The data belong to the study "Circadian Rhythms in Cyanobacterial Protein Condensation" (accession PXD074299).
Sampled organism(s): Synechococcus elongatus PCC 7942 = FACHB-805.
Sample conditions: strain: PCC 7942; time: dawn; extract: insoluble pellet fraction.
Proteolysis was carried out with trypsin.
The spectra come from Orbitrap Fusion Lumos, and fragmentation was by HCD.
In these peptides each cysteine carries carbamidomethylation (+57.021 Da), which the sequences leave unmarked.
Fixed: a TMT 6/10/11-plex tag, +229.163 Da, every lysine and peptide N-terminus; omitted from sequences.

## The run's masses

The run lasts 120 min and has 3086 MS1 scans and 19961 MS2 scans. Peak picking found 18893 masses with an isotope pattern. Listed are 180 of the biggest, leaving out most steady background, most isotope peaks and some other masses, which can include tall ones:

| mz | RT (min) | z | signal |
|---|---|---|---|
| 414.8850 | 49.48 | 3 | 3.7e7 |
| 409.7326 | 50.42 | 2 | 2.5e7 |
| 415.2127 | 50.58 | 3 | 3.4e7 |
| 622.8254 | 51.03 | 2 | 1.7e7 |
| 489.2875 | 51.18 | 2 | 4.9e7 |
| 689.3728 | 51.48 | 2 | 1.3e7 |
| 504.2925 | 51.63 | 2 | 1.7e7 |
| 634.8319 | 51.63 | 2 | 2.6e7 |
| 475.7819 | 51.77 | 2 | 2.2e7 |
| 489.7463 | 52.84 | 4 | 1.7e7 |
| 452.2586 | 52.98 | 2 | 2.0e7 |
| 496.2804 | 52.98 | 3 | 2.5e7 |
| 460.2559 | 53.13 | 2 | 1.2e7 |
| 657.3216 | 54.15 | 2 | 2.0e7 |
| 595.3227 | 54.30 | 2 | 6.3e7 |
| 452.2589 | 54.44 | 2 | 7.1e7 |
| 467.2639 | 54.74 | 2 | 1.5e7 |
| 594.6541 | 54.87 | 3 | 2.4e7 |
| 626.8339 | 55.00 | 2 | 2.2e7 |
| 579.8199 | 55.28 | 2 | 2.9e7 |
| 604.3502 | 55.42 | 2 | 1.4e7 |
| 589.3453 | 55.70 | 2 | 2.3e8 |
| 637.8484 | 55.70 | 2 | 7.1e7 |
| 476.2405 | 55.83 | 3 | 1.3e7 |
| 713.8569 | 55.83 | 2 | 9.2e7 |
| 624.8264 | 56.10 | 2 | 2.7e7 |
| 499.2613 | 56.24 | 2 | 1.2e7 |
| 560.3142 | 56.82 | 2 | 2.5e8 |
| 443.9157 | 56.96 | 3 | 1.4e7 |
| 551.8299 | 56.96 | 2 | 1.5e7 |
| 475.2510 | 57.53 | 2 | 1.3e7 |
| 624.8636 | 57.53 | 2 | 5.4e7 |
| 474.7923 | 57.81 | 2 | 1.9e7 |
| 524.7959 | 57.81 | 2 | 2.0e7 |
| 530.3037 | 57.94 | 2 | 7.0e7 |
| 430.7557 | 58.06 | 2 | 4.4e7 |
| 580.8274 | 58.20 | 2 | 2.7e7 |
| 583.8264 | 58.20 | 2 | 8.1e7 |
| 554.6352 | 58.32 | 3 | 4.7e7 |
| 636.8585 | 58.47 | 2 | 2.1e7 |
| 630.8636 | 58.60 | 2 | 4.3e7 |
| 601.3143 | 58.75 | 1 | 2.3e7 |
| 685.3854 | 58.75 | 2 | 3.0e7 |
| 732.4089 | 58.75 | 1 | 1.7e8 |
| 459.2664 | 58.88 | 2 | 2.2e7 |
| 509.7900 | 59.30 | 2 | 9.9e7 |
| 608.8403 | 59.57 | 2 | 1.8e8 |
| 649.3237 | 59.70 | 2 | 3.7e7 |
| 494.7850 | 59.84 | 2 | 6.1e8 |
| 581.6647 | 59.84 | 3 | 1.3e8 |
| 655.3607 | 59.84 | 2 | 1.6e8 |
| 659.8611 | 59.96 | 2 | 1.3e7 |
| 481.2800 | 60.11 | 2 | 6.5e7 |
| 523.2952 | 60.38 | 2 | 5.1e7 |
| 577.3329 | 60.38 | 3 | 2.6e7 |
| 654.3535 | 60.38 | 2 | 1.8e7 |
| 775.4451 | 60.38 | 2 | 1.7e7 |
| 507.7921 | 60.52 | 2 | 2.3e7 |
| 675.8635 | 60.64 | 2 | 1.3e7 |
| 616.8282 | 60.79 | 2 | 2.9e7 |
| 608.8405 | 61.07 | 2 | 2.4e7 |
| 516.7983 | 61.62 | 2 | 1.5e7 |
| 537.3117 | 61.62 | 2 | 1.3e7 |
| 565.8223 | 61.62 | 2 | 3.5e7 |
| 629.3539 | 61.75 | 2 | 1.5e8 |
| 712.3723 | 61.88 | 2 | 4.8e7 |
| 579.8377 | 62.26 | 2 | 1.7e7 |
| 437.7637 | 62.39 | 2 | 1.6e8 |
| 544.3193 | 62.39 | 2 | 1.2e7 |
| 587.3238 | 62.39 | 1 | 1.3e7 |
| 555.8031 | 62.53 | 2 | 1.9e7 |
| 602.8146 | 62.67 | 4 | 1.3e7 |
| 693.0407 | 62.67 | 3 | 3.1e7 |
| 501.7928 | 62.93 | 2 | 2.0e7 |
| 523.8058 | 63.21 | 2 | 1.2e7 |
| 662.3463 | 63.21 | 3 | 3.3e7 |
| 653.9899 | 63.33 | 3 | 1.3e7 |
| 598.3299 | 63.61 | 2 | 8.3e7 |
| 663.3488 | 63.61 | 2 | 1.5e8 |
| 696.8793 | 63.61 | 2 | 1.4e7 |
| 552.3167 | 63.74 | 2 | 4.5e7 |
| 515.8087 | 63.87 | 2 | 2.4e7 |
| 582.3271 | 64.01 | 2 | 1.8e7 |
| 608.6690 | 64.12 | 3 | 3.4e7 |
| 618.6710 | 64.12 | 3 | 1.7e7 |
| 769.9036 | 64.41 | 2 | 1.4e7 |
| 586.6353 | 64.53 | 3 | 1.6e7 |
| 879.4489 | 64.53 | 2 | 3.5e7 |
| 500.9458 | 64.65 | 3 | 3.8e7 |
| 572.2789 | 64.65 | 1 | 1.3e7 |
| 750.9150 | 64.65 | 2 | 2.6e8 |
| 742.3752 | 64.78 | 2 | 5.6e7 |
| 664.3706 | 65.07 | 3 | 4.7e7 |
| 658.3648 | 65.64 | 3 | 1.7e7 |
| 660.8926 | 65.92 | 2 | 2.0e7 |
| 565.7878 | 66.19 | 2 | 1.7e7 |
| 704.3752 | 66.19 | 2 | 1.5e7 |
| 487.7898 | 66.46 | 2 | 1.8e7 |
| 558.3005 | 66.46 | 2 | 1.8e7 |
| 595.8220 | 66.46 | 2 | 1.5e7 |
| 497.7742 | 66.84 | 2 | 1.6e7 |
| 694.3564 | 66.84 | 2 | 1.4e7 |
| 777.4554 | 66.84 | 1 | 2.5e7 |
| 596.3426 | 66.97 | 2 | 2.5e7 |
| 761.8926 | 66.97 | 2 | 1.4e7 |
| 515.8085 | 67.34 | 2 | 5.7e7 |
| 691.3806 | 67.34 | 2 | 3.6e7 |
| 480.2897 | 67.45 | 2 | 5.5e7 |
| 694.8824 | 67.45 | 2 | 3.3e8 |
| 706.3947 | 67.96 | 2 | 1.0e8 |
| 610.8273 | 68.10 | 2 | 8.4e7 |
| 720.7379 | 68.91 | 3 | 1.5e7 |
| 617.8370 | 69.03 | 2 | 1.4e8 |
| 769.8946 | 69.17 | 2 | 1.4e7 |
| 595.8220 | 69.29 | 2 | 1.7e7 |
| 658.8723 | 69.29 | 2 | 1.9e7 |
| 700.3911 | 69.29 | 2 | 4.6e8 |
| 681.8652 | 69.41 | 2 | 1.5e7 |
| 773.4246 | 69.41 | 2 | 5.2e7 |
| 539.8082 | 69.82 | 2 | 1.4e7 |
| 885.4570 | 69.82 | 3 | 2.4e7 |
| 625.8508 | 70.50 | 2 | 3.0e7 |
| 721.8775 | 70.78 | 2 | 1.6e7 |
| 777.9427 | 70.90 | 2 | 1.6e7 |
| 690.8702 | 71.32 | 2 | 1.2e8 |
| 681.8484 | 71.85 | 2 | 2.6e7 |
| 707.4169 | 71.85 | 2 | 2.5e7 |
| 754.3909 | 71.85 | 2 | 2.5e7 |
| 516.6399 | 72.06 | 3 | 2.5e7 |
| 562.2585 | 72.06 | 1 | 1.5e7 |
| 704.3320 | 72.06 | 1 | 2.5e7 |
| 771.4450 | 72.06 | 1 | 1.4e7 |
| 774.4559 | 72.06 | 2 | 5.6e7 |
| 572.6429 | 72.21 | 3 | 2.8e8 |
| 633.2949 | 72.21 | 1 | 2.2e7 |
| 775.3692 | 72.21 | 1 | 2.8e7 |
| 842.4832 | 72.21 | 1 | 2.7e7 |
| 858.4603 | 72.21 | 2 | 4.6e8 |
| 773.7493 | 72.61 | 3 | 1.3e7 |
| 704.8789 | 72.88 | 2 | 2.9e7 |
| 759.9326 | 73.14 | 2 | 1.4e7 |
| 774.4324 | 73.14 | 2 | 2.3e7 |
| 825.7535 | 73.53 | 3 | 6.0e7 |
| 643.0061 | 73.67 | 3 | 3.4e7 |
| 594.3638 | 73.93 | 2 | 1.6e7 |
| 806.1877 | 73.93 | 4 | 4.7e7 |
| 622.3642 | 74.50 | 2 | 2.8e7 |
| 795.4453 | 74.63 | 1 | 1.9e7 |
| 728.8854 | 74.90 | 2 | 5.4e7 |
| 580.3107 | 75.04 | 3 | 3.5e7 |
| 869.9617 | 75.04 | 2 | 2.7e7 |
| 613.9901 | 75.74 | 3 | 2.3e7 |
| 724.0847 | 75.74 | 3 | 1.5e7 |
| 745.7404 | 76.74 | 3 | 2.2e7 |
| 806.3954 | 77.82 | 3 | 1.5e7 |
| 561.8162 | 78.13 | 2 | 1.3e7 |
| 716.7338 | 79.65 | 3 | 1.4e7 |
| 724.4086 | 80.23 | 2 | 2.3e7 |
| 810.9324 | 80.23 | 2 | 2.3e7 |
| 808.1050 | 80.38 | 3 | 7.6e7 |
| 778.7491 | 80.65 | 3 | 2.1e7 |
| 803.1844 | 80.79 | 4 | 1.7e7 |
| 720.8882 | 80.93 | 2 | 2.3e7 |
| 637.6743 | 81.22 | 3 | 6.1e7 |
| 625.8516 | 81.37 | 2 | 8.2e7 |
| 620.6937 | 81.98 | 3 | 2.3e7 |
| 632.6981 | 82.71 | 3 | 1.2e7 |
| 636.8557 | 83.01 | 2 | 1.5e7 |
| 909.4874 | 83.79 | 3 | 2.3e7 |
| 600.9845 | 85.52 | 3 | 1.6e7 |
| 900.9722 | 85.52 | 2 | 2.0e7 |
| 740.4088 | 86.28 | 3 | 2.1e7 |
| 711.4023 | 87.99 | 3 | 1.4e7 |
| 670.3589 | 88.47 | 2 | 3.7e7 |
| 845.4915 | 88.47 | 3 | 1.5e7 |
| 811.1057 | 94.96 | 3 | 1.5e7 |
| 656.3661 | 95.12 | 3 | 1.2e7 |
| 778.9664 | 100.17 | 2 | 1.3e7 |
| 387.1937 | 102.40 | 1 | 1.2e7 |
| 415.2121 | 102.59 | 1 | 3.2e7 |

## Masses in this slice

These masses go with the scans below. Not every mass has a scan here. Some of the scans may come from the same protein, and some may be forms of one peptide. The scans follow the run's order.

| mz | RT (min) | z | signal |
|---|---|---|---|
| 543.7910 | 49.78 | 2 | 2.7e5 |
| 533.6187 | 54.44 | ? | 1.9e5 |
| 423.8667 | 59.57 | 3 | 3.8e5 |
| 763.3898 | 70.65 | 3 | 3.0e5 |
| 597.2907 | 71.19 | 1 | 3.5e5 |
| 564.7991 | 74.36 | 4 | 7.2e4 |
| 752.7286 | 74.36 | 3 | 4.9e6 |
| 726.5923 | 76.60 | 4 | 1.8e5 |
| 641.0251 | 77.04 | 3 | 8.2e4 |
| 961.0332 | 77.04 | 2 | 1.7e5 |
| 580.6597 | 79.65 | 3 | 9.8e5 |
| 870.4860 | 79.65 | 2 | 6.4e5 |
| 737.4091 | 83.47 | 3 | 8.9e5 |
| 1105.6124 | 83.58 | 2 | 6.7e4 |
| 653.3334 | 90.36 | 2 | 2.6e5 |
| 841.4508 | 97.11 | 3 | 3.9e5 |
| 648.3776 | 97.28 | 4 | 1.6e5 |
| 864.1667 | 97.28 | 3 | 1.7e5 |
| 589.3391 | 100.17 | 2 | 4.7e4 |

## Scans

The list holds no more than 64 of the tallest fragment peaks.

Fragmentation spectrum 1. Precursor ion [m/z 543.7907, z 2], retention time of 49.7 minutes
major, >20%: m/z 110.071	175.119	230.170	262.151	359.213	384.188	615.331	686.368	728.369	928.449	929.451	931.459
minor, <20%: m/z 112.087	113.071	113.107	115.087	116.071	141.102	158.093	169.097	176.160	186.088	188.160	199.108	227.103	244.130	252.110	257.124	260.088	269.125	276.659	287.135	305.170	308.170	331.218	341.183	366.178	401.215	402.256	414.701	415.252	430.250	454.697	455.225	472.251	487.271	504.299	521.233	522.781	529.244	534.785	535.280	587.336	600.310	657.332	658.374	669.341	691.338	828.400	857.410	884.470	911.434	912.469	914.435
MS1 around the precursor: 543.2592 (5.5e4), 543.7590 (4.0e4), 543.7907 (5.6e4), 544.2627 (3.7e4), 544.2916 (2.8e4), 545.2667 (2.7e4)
Interpretation: EAGQAPER, 99%
Peak assignments:
175.119: y1 +R
401.215: y3 +PE
472.251: y4 +A
600.310: y5 +Q
657.332: y6 +G
728.369: y7 +A
359.213: b1 +E
430.250: b2 +A
487.271: b3 +G
615.331: b4 +Q
686.368: b5 +A
912.469: b7 +PE
158.093: y1-NH3
287.135: y2-NH3
384.188: y3-NH3
455.225: y4-NH3
669.341: b5-NH3
331.218: a1
402.256: a2
587.336: a4
658.374: a5
884.470: a7
534.785: precursor-H2O++
535.280: precursor-NH3++
141.102: AP-CO internal
169.097: AP internal
186.088: GQ internal
199.108: PE-CO internal
227.103: PE internal
257.124: AGQ internal
112.087: immonium R-NH3
230.170: whole tag

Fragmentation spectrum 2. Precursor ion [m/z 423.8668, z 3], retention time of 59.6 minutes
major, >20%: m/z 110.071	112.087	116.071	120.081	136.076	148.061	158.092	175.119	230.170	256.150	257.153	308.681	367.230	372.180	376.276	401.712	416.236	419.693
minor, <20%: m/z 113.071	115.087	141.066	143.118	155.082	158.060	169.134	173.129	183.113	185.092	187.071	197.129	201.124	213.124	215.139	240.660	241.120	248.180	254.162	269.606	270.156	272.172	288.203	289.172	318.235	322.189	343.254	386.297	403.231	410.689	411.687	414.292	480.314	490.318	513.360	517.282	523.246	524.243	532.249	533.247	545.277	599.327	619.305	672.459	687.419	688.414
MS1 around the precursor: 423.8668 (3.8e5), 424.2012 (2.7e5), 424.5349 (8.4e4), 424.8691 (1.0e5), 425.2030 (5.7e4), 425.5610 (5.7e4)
Interpretation: no confident match

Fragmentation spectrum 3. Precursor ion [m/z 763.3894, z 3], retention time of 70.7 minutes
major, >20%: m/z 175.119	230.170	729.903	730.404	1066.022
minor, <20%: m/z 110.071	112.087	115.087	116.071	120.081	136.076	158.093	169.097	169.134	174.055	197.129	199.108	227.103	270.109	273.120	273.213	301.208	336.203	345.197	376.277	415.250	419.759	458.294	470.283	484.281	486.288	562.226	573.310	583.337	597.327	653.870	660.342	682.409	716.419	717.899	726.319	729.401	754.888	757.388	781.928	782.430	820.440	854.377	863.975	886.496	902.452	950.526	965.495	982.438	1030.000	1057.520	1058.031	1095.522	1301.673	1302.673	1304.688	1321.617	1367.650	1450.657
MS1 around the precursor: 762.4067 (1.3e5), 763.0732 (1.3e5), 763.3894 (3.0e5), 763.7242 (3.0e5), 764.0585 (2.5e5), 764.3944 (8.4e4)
Interpretation: ANAPVREPEIQQFW[Dioxidation]ADR, 85%
Peak assignments:
175.119: y1 +R
726.319: y5
854.377: y6 +Q
982.438: y7 +Q
1095.522: y8 +I
1321.617: y10 +PE
1450.657: y11 +E
301.208: b1 +A
415.250: b2 +N
486.288: b3 +A
583.337: b4 +P
682.409: b5 +V
419.759: b6++ +R
484.281: b7++ +E
597.327: b9++ +PE
653.870: b10++ +I
717.899: b11++ +Q
781.928: b12++ +Q
1057.520: b16++
158.093: y1-NH3
273.120: y2-NH3
562.226: y4-NH3
950.526: b7-NH3
273.213: a1
458.294: a3
757.388: precursor-H2O+++
112.087: immonium R-NH3
120.081: immonium F
230.170: whole tag
782.430: b12++ M+1
1058.031: b16++ M+1

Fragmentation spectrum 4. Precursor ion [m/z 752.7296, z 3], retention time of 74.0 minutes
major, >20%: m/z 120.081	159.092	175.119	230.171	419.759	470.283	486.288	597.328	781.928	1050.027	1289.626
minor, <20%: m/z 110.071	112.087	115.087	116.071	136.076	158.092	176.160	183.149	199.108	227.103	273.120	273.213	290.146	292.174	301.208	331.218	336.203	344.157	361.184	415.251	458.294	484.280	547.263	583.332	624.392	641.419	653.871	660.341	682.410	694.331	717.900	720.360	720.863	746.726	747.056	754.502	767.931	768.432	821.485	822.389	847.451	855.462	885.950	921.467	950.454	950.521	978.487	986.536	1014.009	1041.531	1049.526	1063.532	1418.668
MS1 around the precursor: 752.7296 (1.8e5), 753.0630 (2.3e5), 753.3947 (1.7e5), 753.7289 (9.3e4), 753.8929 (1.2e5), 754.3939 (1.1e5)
Relative to scan 3, this peptide measures about 31.98 Da lighter. Shared peaks include that scan's b5, b6++, b7++, b9++, b10++, b11++, b12++ and y1. Moved by the same mass, divided by the ion's charge: scan 3's b16++ to 1041.531, y5 to 694.331, y6 to 822.389, y7 to 950.454, y8 to 1063.532.
Interpretation: ANAPVREPEIQQFWADR, 99%
Peak assignments:
175.119: y1 +R
290.146: y2 +D
361.184: y3 +A
547.263: y4 +W
694.331: y5 +F
822.389: y6 +Q
950.454: y7 +Q
1063.532: y8 +I
1289.626: y10 +PE
1418.668: y11 +E
885.950: y14++ +PVR
921.467: y15++ +A
978.487: y16++ +N
301.208: b1 +A
415.251: b2 +N
486.288: b3 +A
682.410: b5 +PV
419.759: b6++ +R
484.280: b7++ +E
597.328: b9++ +PE
653.871: b10++ +I
717.900: b11++ +Q
781.928: b12++ +Q
855.462: b13++ +F
1041.531: b16++ +WAD
158.092: y1-NH3
273.120: y2-NH3
344.157: y3-NH3
821.485: b6-NH3
950.521: b7-NH3
273.213: a1
458.294: a3
746.726: precursor-H2O+++
747.056: precursor-NH3+++
199.108: EP-CO internal
227.103: EP internal
112.087: immonium R-NH3
120.081: immonium F
159.092: immonium W
230.171: whole tag

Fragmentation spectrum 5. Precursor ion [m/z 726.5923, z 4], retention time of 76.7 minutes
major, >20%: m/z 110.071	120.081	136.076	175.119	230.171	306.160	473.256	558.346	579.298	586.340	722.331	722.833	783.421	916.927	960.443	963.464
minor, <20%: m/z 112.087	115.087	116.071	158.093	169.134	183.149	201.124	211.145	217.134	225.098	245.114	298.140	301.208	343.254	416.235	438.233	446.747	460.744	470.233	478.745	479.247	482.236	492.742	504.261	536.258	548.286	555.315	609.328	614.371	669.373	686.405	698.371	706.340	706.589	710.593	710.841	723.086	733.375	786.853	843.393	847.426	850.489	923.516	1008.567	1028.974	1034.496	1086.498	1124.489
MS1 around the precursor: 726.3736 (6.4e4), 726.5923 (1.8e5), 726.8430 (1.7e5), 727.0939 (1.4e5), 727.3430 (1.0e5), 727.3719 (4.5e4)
Interpretation: GEGIM[Oxidation]NHSFLEYRPFCGDLEMR, 99%
Peak assignments:
175.119: y1 +R
306.160: y2 +M
548.286: y4 +LE
1124.489: y9
722.331: y11++ +YR
786.853: y12++ +E
843.393: y13++ +L
916.927: y14++ +F
960.443: y15++ +S
1028.974: y16++ +H
416.235: b2 +GE
473.256: b3 +G
586.340: b4 +I
733.375: b5 +M[Oxidation]
847.426: b6 +N
492.742: b7++ +H
536.258: b8++ +S
158.093: y1-NH3
669.373: b5-CH4SO
783.421: b6-CH4SO
558.346: a4
710.593: precursor-CH4SO++++
225.098: HS internal
110.071: immonium H
112.087: immonium R-NH3
120.081: immonium F
136.076: immonium Y
230.171: whole tag
710.841: precursor-CH4SO++++ M+1
722.833: y11++ M+1

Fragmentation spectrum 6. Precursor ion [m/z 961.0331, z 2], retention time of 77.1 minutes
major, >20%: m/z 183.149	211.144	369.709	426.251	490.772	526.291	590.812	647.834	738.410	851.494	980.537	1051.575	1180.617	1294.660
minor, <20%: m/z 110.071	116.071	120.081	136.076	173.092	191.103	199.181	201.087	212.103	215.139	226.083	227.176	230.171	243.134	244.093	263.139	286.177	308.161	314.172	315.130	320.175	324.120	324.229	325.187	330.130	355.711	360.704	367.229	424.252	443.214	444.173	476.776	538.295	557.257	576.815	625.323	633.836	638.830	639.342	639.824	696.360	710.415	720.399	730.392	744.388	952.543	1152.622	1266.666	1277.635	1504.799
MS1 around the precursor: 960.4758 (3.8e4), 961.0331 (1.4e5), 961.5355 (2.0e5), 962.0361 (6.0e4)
Interpretation: HGNTVLEAENPIILTA, 99%
Peak assignments:
191.103: y2 +TA
367.229: b1 +H
424.252: b2 +G
538.295: b3 +N
639.342: b4 +T
738.410: b5 +V
851.494: b6 +L
980.537: b7 +E
1051.575: b8 +A
526.291: b8++
1180.617: b9 +E
590.812: b9++
1294.660: b10 +N
647.834: b10++
696.360: b11++ +P
1504.799: b12 +I
173.092: y2-H2O
286.177: y3-H2O
720.399: b5-H2O
1277.635: b10-NH3
638.830: b10-H2O++
744.388: b12-NH3++
710.415: a5
952.543: a7
1152.622: a9
1266.666: a10
183.149: PI-CO internal
199.181: II-CO internal
201.087: EA internal
211.144: PI internal
212.103: NP internal
215.139: LT internal
226.083: EN-H2O internal
227.176: II internal
243.134: LE internal
244.093: EN internal
314.172: LEA internal
315.130: AEN internal
324.229: PII internal
325.187: NPI internal
330.130: EAE internal
443.214: LEAE internal
444.173: EAEN internal
110.071: immonium H
230.171: whole tag

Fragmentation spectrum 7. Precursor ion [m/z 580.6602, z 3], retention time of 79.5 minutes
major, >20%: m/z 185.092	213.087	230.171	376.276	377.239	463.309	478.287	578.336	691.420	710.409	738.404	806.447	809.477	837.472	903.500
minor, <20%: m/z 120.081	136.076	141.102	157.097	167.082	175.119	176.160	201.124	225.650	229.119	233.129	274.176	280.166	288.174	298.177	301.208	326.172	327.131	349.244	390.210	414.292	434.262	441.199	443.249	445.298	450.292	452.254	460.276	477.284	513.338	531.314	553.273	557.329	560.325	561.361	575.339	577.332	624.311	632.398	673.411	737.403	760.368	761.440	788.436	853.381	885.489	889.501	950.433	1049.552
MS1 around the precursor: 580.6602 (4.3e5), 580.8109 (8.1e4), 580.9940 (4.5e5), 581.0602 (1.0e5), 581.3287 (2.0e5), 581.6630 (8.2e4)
Interpretation: FTPYVPDLDSK, 99%
Peak assignments:
376.276: y1 +K
463.309: y2 +S
578.336: y3 +D
691.420: y4 +L
806.447: y5 +D
903.500: y6 +P
452.254: y6++
377.239: b1 +F
478.287: b2 +T
575.339: b3 +P
738.404: b4 +Y
837.472: b5 +V
1049.552: b7 +PD
445.298: y2-H2O
560.325: y3-H2O
673.411: y4-H2O
788.436: y5-H2O
885.489: y6-H2O
443.249: y6-H2O++
460.276: b2-H2O
557.329: b3-H2O
349.244: a1
450.292: a2
710.409: a4
809.477: a5
185.092: PD-CO internal
201.124: DL-CO internal
213.087: PD internal
229.119: DL internal
326.172: PDL internal
441.199: PDLD internal
120.081: immonium F
136.076: immonium Y
230.171: whole tag

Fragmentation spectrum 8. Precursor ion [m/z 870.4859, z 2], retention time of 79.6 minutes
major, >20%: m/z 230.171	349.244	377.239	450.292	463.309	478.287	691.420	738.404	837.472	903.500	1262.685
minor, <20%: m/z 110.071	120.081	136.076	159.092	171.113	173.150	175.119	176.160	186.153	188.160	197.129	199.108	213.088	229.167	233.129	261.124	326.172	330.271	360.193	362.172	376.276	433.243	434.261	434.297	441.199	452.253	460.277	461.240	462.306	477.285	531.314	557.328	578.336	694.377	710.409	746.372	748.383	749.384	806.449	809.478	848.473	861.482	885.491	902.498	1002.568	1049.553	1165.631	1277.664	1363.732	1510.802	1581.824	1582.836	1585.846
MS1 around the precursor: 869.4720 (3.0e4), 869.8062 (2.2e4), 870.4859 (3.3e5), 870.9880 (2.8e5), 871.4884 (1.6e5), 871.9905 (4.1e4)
The same neutral mass as scan 7, at another charge and at about the same time. Shared peaks include that scan's b7, y1, y2, y3, y4, y5, y6 and y6++.
Interpretation: FTPYVPDLDSK, 99%
Peak assignments:
376.276: y1 +K
463.309: y2 +S
578.336: y3 +D
691.420: y4 +L
806.449: y5 +D
903.500: y6 +P
452.253: y6++
1002.568: y7 +V
1165.631: y8 +Y
1262.685: y9 +P
1363.732: y10 +T
377.239: b1 +F
478.287: b2 +T
738.404: b4 +PY
837.472: b5 +V
1049.553: b7 +PD
1277.664: b9 +LD
885.491: y6-H2O
460.277: b2-H2O
557.328: b3-H2O
349.244: a1
450.292: a2
710.409: a4
809.478: a5
861.482: precursor-H2O++
171.113: TP-CO internal
197.129: VP internal
199.108: TP internal
213.088: PD internal
233.129: PY-CO internal
261.124: PY internal
326.172: PDL internal
360.193: PYV internal
362.172: TPY internal
441.199: PDLD internal
461.240: TPYV internal
120.081: immonium F
136.076: immonium Y
230.171: whole tag

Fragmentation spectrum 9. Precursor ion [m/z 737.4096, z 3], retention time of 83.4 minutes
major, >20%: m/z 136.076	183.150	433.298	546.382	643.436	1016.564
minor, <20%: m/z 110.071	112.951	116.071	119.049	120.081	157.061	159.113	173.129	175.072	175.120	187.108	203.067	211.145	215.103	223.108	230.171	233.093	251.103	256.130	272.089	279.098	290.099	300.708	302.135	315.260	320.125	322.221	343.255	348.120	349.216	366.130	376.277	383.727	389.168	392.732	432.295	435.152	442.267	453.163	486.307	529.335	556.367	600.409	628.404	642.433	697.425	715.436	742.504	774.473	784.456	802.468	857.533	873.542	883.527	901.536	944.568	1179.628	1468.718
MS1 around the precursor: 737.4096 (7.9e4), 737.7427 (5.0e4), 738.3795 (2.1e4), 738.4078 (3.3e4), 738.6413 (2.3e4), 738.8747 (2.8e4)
Interpretation: LWVSSVDYSSDVPIGK, 99%
Peak assignments:
376.277: y1 +K
433.298: y2 +G
546.382: y3 +I
643.436: y4 +P
322.221: y4++
742.504: y5 +V
857.533: y6 +D
944.568: y7 +S
343.255: b1 +L
529.335: b2 +W
628.404: b3 +V
715.436: b4 +S
802.468: b5 +S
901.536: b6 +V
1016.564: b7 +D
1179.628: b8 +Y
1468.718: b11 +SSD
697.425: b4-H2O
784.456: b5-H2O
883.527: b6-H2O
315.260: a1
600.409: a3
774.473: a5
873.542: a6
157.061: SS-H2O internal
159.113: VS-CO internal
175.072: SS internal
183.150: PI-CO internal
187.108: VS internal
203.067: SD internal
211.145: PI internal
215.103: VD internal
223.108: YS-CO internal
233.093: YS-H2O internal
251.103: YS internal
272.089: SSD-H2O internal
279.098: DY internal
290.099: SSD internal
302.135: SVD internal
348.120: DYS-H2O internal
366.130: DYS internal
389.168: SSVD internal
453.163: DYSS internal
136.076: immonium Y
230.171: whole tag

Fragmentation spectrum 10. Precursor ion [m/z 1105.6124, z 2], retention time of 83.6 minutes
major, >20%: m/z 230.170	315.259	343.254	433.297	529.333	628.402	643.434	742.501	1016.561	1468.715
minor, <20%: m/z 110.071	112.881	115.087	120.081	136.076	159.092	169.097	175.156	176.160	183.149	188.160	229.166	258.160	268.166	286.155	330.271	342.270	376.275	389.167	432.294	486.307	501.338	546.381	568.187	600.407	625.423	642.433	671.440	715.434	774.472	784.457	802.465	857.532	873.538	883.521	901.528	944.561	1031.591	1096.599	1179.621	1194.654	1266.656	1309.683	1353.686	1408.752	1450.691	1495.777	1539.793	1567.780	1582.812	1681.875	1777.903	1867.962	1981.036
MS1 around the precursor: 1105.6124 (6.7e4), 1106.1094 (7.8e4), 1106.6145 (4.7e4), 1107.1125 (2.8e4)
Same neutral mass as scan 9, at another charge and at about the same time. Shared peaks include that scan's b11, y1, y2, y3, y4, y5, y6 and y7.
Interpretation: LWVSSVDYSSDVPIGK, 99%
Peak assignments:
376.275: y1 +K
433.297: y2 +G
546.381: y3 +I
643.434: y4 +P
742.501: y5 +V
857.532: y6 +D
944.561: y7 +S
1031.591: y8 +S
1194.654: y9 +Y
1309.683: y10 +D
1408.752: y11 +V
1495.777: y12 +S
1582.812: y13 +S
1681.875: y14 +V
1867.962: y15 +W
343.254: b1 +L
529.333: b2 +W
628.402: b3 +V
715.434: b4 +S
802.465: b5 +S
901.528: b6 +V
1016.561: b7 +D
1179.621: b8 +Y
1266.656: b9 +S
1353.686: b10 +S
1468.715: b11 +D
1567.780: b12 +V
625.423: y4-H2O
784.457: b5-H2O
883.521: b6-H2O
1450.691: b11-H2O
315.259: a1
501.338: a2
600.407: a3
774.472: a5
873.538: a6
1539.793: a12
1096.599: precursor-H2O++
258.160: WV-CO internal
268.166: PIG internal
286.155: WV internal
389.167: SSVD internal
136.076: immonium Y
159.092: immonium W
230.170: whole tag

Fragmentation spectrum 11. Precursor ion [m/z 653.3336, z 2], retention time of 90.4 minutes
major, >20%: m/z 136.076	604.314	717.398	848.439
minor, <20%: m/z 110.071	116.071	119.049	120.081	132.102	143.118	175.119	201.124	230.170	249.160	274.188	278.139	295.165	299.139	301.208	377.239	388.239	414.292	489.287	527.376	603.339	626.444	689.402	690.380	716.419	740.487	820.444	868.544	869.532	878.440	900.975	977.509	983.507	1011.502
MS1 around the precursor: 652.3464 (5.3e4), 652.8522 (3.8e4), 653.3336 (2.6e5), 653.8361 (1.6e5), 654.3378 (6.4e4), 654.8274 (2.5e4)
Interpretation: ASTDLMYYI, 99%
Peak assignments:
132.102: y1 +I
295.165: y2 +Y
301.208: b1 +A
388.239: b2 +S
489.287: b3 +T
604.314: b4 +D
717.398: b5 +L
848.439: b6 +M
1011.502: b7 +Y
689.402: a5
820.444: a6
983.507: a7
136.076: immonium Y
230.170: whole tag

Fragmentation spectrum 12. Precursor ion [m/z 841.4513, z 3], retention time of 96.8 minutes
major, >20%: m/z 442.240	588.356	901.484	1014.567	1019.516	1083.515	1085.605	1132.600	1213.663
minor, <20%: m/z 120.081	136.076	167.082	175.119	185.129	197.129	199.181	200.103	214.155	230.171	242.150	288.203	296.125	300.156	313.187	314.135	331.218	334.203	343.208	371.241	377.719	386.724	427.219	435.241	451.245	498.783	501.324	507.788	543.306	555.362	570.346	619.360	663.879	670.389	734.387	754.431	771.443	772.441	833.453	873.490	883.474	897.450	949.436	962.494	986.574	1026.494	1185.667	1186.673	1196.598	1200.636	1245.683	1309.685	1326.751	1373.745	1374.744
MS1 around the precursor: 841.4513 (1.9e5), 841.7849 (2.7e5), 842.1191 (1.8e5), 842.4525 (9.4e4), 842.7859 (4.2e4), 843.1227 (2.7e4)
Interpretation: TGLSPSELAQIIGEYDALM[Oxidation]LR, 99%
Peak assignments:
175.119: y1 +R
288.203: y2 +L
435.241: y3 +M[Oxidation]
619.360: y5 +AL
734.387: y6 +D
897.450: y7 +Y
1026.494: y8 +E
1083.515: y9 +G
1196.598: y10 +I
1309.685: y11 +I
331.218: b1 +T
501.324: b3 +GL
588.356: b4 +S
772.441: b6 +PS
901.484: b7 +E
1014.567: b8 +L
1085.605: b9 +A
1213.663: b10 +Q
1326.751: b11 +I
371.241: y3-CH4SO
555.362: y5-CH4SO
670.389: y6-CH4SO
833.453: y7-CH4SO
962.494: y8-CH4SO
1019.516: y9-CH4SO
1132.600: y10-CH4SO
1245.683: y11-CH4SO
1373.745: y12-CH4SO
570.346: b4-H2O
754.431: b6-H2O
883.474: b7-H2O
873.490: a7
986.574: a8
1185.667: a10
185.129: LA internal
200.103: AQ internal
214.155: QI-CO internal
242.150: QI internal
296.125: PSE-H2O internal
300.156: IGE internal
313.187: LAQ internal
314.135: PSE internal
427.219: PSEL internal
136.076: immonium Y
230.171: whole tag
1186.673: a10 M+1
1374.744: y12-CH4SO M+1

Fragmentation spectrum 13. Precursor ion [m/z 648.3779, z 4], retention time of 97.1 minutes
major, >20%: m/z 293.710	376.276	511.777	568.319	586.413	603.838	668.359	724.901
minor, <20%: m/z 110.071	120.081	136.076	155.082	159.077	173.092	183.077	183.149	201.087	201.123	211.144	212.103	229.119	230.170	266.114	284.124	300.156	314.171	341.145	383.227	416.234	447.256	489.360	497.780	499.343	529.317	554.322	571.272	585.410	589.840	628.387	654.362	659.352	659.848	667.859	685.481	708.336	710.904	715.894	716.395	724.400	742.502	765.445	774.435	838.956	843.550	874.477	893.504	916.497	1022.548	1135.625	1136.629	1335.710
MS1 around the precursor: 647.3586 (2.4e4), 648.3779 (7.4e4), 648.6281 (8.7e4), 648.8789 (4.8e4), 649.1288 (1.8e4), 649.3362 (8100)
Interpretation: ADLVHQELAEIVEATGVPIK, 99%
Peak assignments:
376.276: y1 +K
489.360: y2 +I
586.413: y3 +P
293.710: y3++
685.481: y4 +V
742.502: y5 +G
843.550: y6 +T
416.234: b2 +AD
529.317: b3 +L
628.387: b4 +V
765.445: b5 +H
383.227: b5++
893.504: b6 +Q
447.256: b6++
1022.548: b7 +E
511.777: b7++
1135.625: b8 +L
568.319: b8++
603.838: b9++ +A
1335.710: b10 +E
668.359: b10++
724.901: b11++ +I
774.435: b12++ +V
838.956: b13++ +E
874.477: b14++ +A
659.352: b10-H2O++
659.848: b10-NH3++
715.894: b11-H2O++
155.082: AT-H2O internal
159.077: TG internal
173.092: AT internal
183.077: AE-H2O internal
183.149: PI-CO internal
201.087: AE internal
201.123: DL-CO internal
211.144: PI internal
229.119: DL internal
300.156: VEA internal
314.171: ELA internal
110.071: immonium H
230.170: whole tag
716.395: b11-H2O++ M+1
1136.629: b8 M+1

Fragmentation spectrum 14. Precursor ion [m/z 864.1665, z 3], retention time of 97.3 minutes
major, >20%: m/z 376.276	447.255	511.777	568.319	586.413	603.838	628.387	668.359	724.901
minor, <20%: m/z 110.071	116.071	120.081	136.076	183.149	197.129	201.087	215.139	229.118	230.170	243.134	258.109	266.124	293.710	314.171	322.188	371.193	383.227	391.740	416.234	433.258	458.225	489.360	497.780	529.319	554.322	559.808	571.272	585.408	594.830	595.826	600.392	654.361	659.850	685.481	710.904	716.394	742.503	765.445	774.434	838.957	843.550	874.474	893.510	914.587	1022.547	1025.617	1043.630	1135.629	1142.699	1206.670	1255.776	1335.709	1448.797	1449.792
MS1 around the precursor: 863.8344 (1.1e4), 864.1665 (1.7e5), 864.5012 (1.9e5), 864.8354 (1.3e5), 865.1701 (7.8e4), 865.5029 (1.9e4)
The same neutral mass as scan 13, at another charge and at about the same time. The peaks in common include scan 13's b14++, y1, y2, y3, y3++, y4, y5 and y6.
Interpretation: ADLVHQELAEIVEATGVPIK, 99%
Peak assignments:
376.276: y1 +K
489.360: y2 +I
586.413: y3 +P
293.710: y3++
685.481: y4 +V
742.503: y5 +G
843.550: y6 +T
914.587: y7 +A
1043.630: y8 +E
1142.699: y9 +V
1255.776: y10 +I
416.234: b2 +AD
529.319: b3 +L
628.387: b4 +V
765.445: b5 +H
383.227: b5++
893.510: b6 +Q
447.255: b6++
1022.547: b7 +E
511.777: b7++
1135.629: b8 +L
568.319: b8++
1206.670: b9 +A
603.838: b9++
1335.709: b10 +E
668.359: b10++
1448.797: b11 +I
724.901: b11++
774.434: b12++ +V
838.957: b13++ +E
874.474: b14++ +A
1025.617: y8-H2O
559.808: b8-NH3++
594.830: b9-H2O++
659.850: b10-NH3++
716.394: b11-NH3++
600.392: a4
197.129: VP internal
201.087: AE internal
215.139: EL-CO internal
229.118: DL internal
243.134: EL internal
258.109: QE internal
266.124: HQ internal
314.171: ELA internal
371.193: QEL internal
110.071: immonium H
230.170: whole tag
1449.792: b11 M+1

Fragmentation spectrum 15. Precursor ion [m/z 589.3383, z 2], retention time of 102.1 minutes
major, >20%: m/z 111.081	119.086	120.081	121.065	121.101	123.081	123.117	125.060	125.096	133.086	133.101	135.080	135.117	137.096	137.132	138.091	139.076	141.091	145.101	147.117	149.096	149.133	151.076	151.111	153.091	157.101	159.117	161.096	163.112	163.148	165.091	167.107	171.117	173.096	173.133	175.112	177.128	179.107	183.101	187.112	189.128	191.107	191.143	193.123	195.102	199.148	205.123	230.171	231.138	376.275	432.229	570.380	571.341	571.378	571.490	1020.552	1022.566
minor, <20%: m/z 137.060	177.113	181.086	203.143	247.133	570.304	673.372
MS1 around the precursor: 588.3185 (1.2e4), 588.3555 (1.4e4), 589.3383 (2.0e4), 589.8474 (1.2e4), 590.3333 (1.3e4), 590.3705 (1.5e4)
Interpretation: no peptide assigned

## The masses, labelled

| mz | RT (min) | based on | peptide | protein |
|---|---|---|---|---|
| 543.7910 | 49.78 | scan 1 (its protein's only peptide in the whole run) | EAGQAPER | DUF4336 domain-containing protein (Q31SB3) (rests on one peptide) |
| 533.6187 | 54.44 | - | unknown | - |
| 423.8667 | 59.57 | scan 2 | unknown | - |
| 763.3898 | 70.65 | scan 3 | ANAPVREPEIQQFW[Dioxidation]ADR | ileS |
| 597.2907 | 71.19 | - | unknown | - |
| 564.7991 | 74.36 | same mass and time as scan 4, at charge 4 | ANAPVREPEIQQFWADR | ileS |
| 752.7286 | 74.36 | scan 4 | ANAPVREPEIQQFWADR | ileS |
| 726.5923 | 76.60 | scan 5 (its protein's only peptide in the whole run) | GEGIM[Oxidation]NHSFLEYRPFCGDLEMR | bipA (rests on one peptide) |
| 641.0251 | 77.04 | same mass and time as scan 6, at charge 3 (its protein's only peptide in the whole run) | HGNTVLEAENPIILTA | argD (rests on one peptide) |
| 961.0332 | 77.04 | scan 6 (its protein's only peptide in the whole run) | HGNTVLEAENPIILTA | argD (rests on one peptide) |
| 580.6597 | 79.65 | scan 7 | FTPYVPDLDSK | TPR repeat (Q31QV6) |
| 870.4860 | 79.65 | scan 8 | FTPYVPDLDSK | TPR repeat (Q31QV6) |
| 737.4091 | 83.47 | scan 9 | LWVSSVDYSSDVPIGK | ileS |
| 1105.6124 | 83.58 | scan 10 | LWVSSVDYSSDVPIGK | ileS |
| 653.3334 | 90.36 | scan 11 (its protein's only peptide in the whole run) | ASTDLMYYI | Transcriptional regulator, BadM/Rrf2 family (Q31N74) (rests on one peptide) |
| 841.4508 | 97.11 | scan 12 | TGLSPSELAQIIGEYDALM[Oxidation]LR | D-3-phosphoglycerate dehydrogenase (Q31N38) |
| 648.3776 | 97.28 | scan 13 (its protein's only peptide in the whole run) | ADLVHQELAEIVEATGVPIK | deoC (rests on one peptide) |
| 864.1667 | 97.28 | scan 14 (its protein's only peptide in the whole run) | ADLVHQELAEIVEATGVPIK | deoC (rests on one peptide) |
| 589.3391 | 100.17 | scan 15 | unknown | - |

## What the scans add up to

- Scans 3, 4, 9 and 10: 2 peptides of Isoleucine--tRNA ligase (ileS, Q5N1G1). These scans cover residues 22-38 and 639-654 of its 954 residues.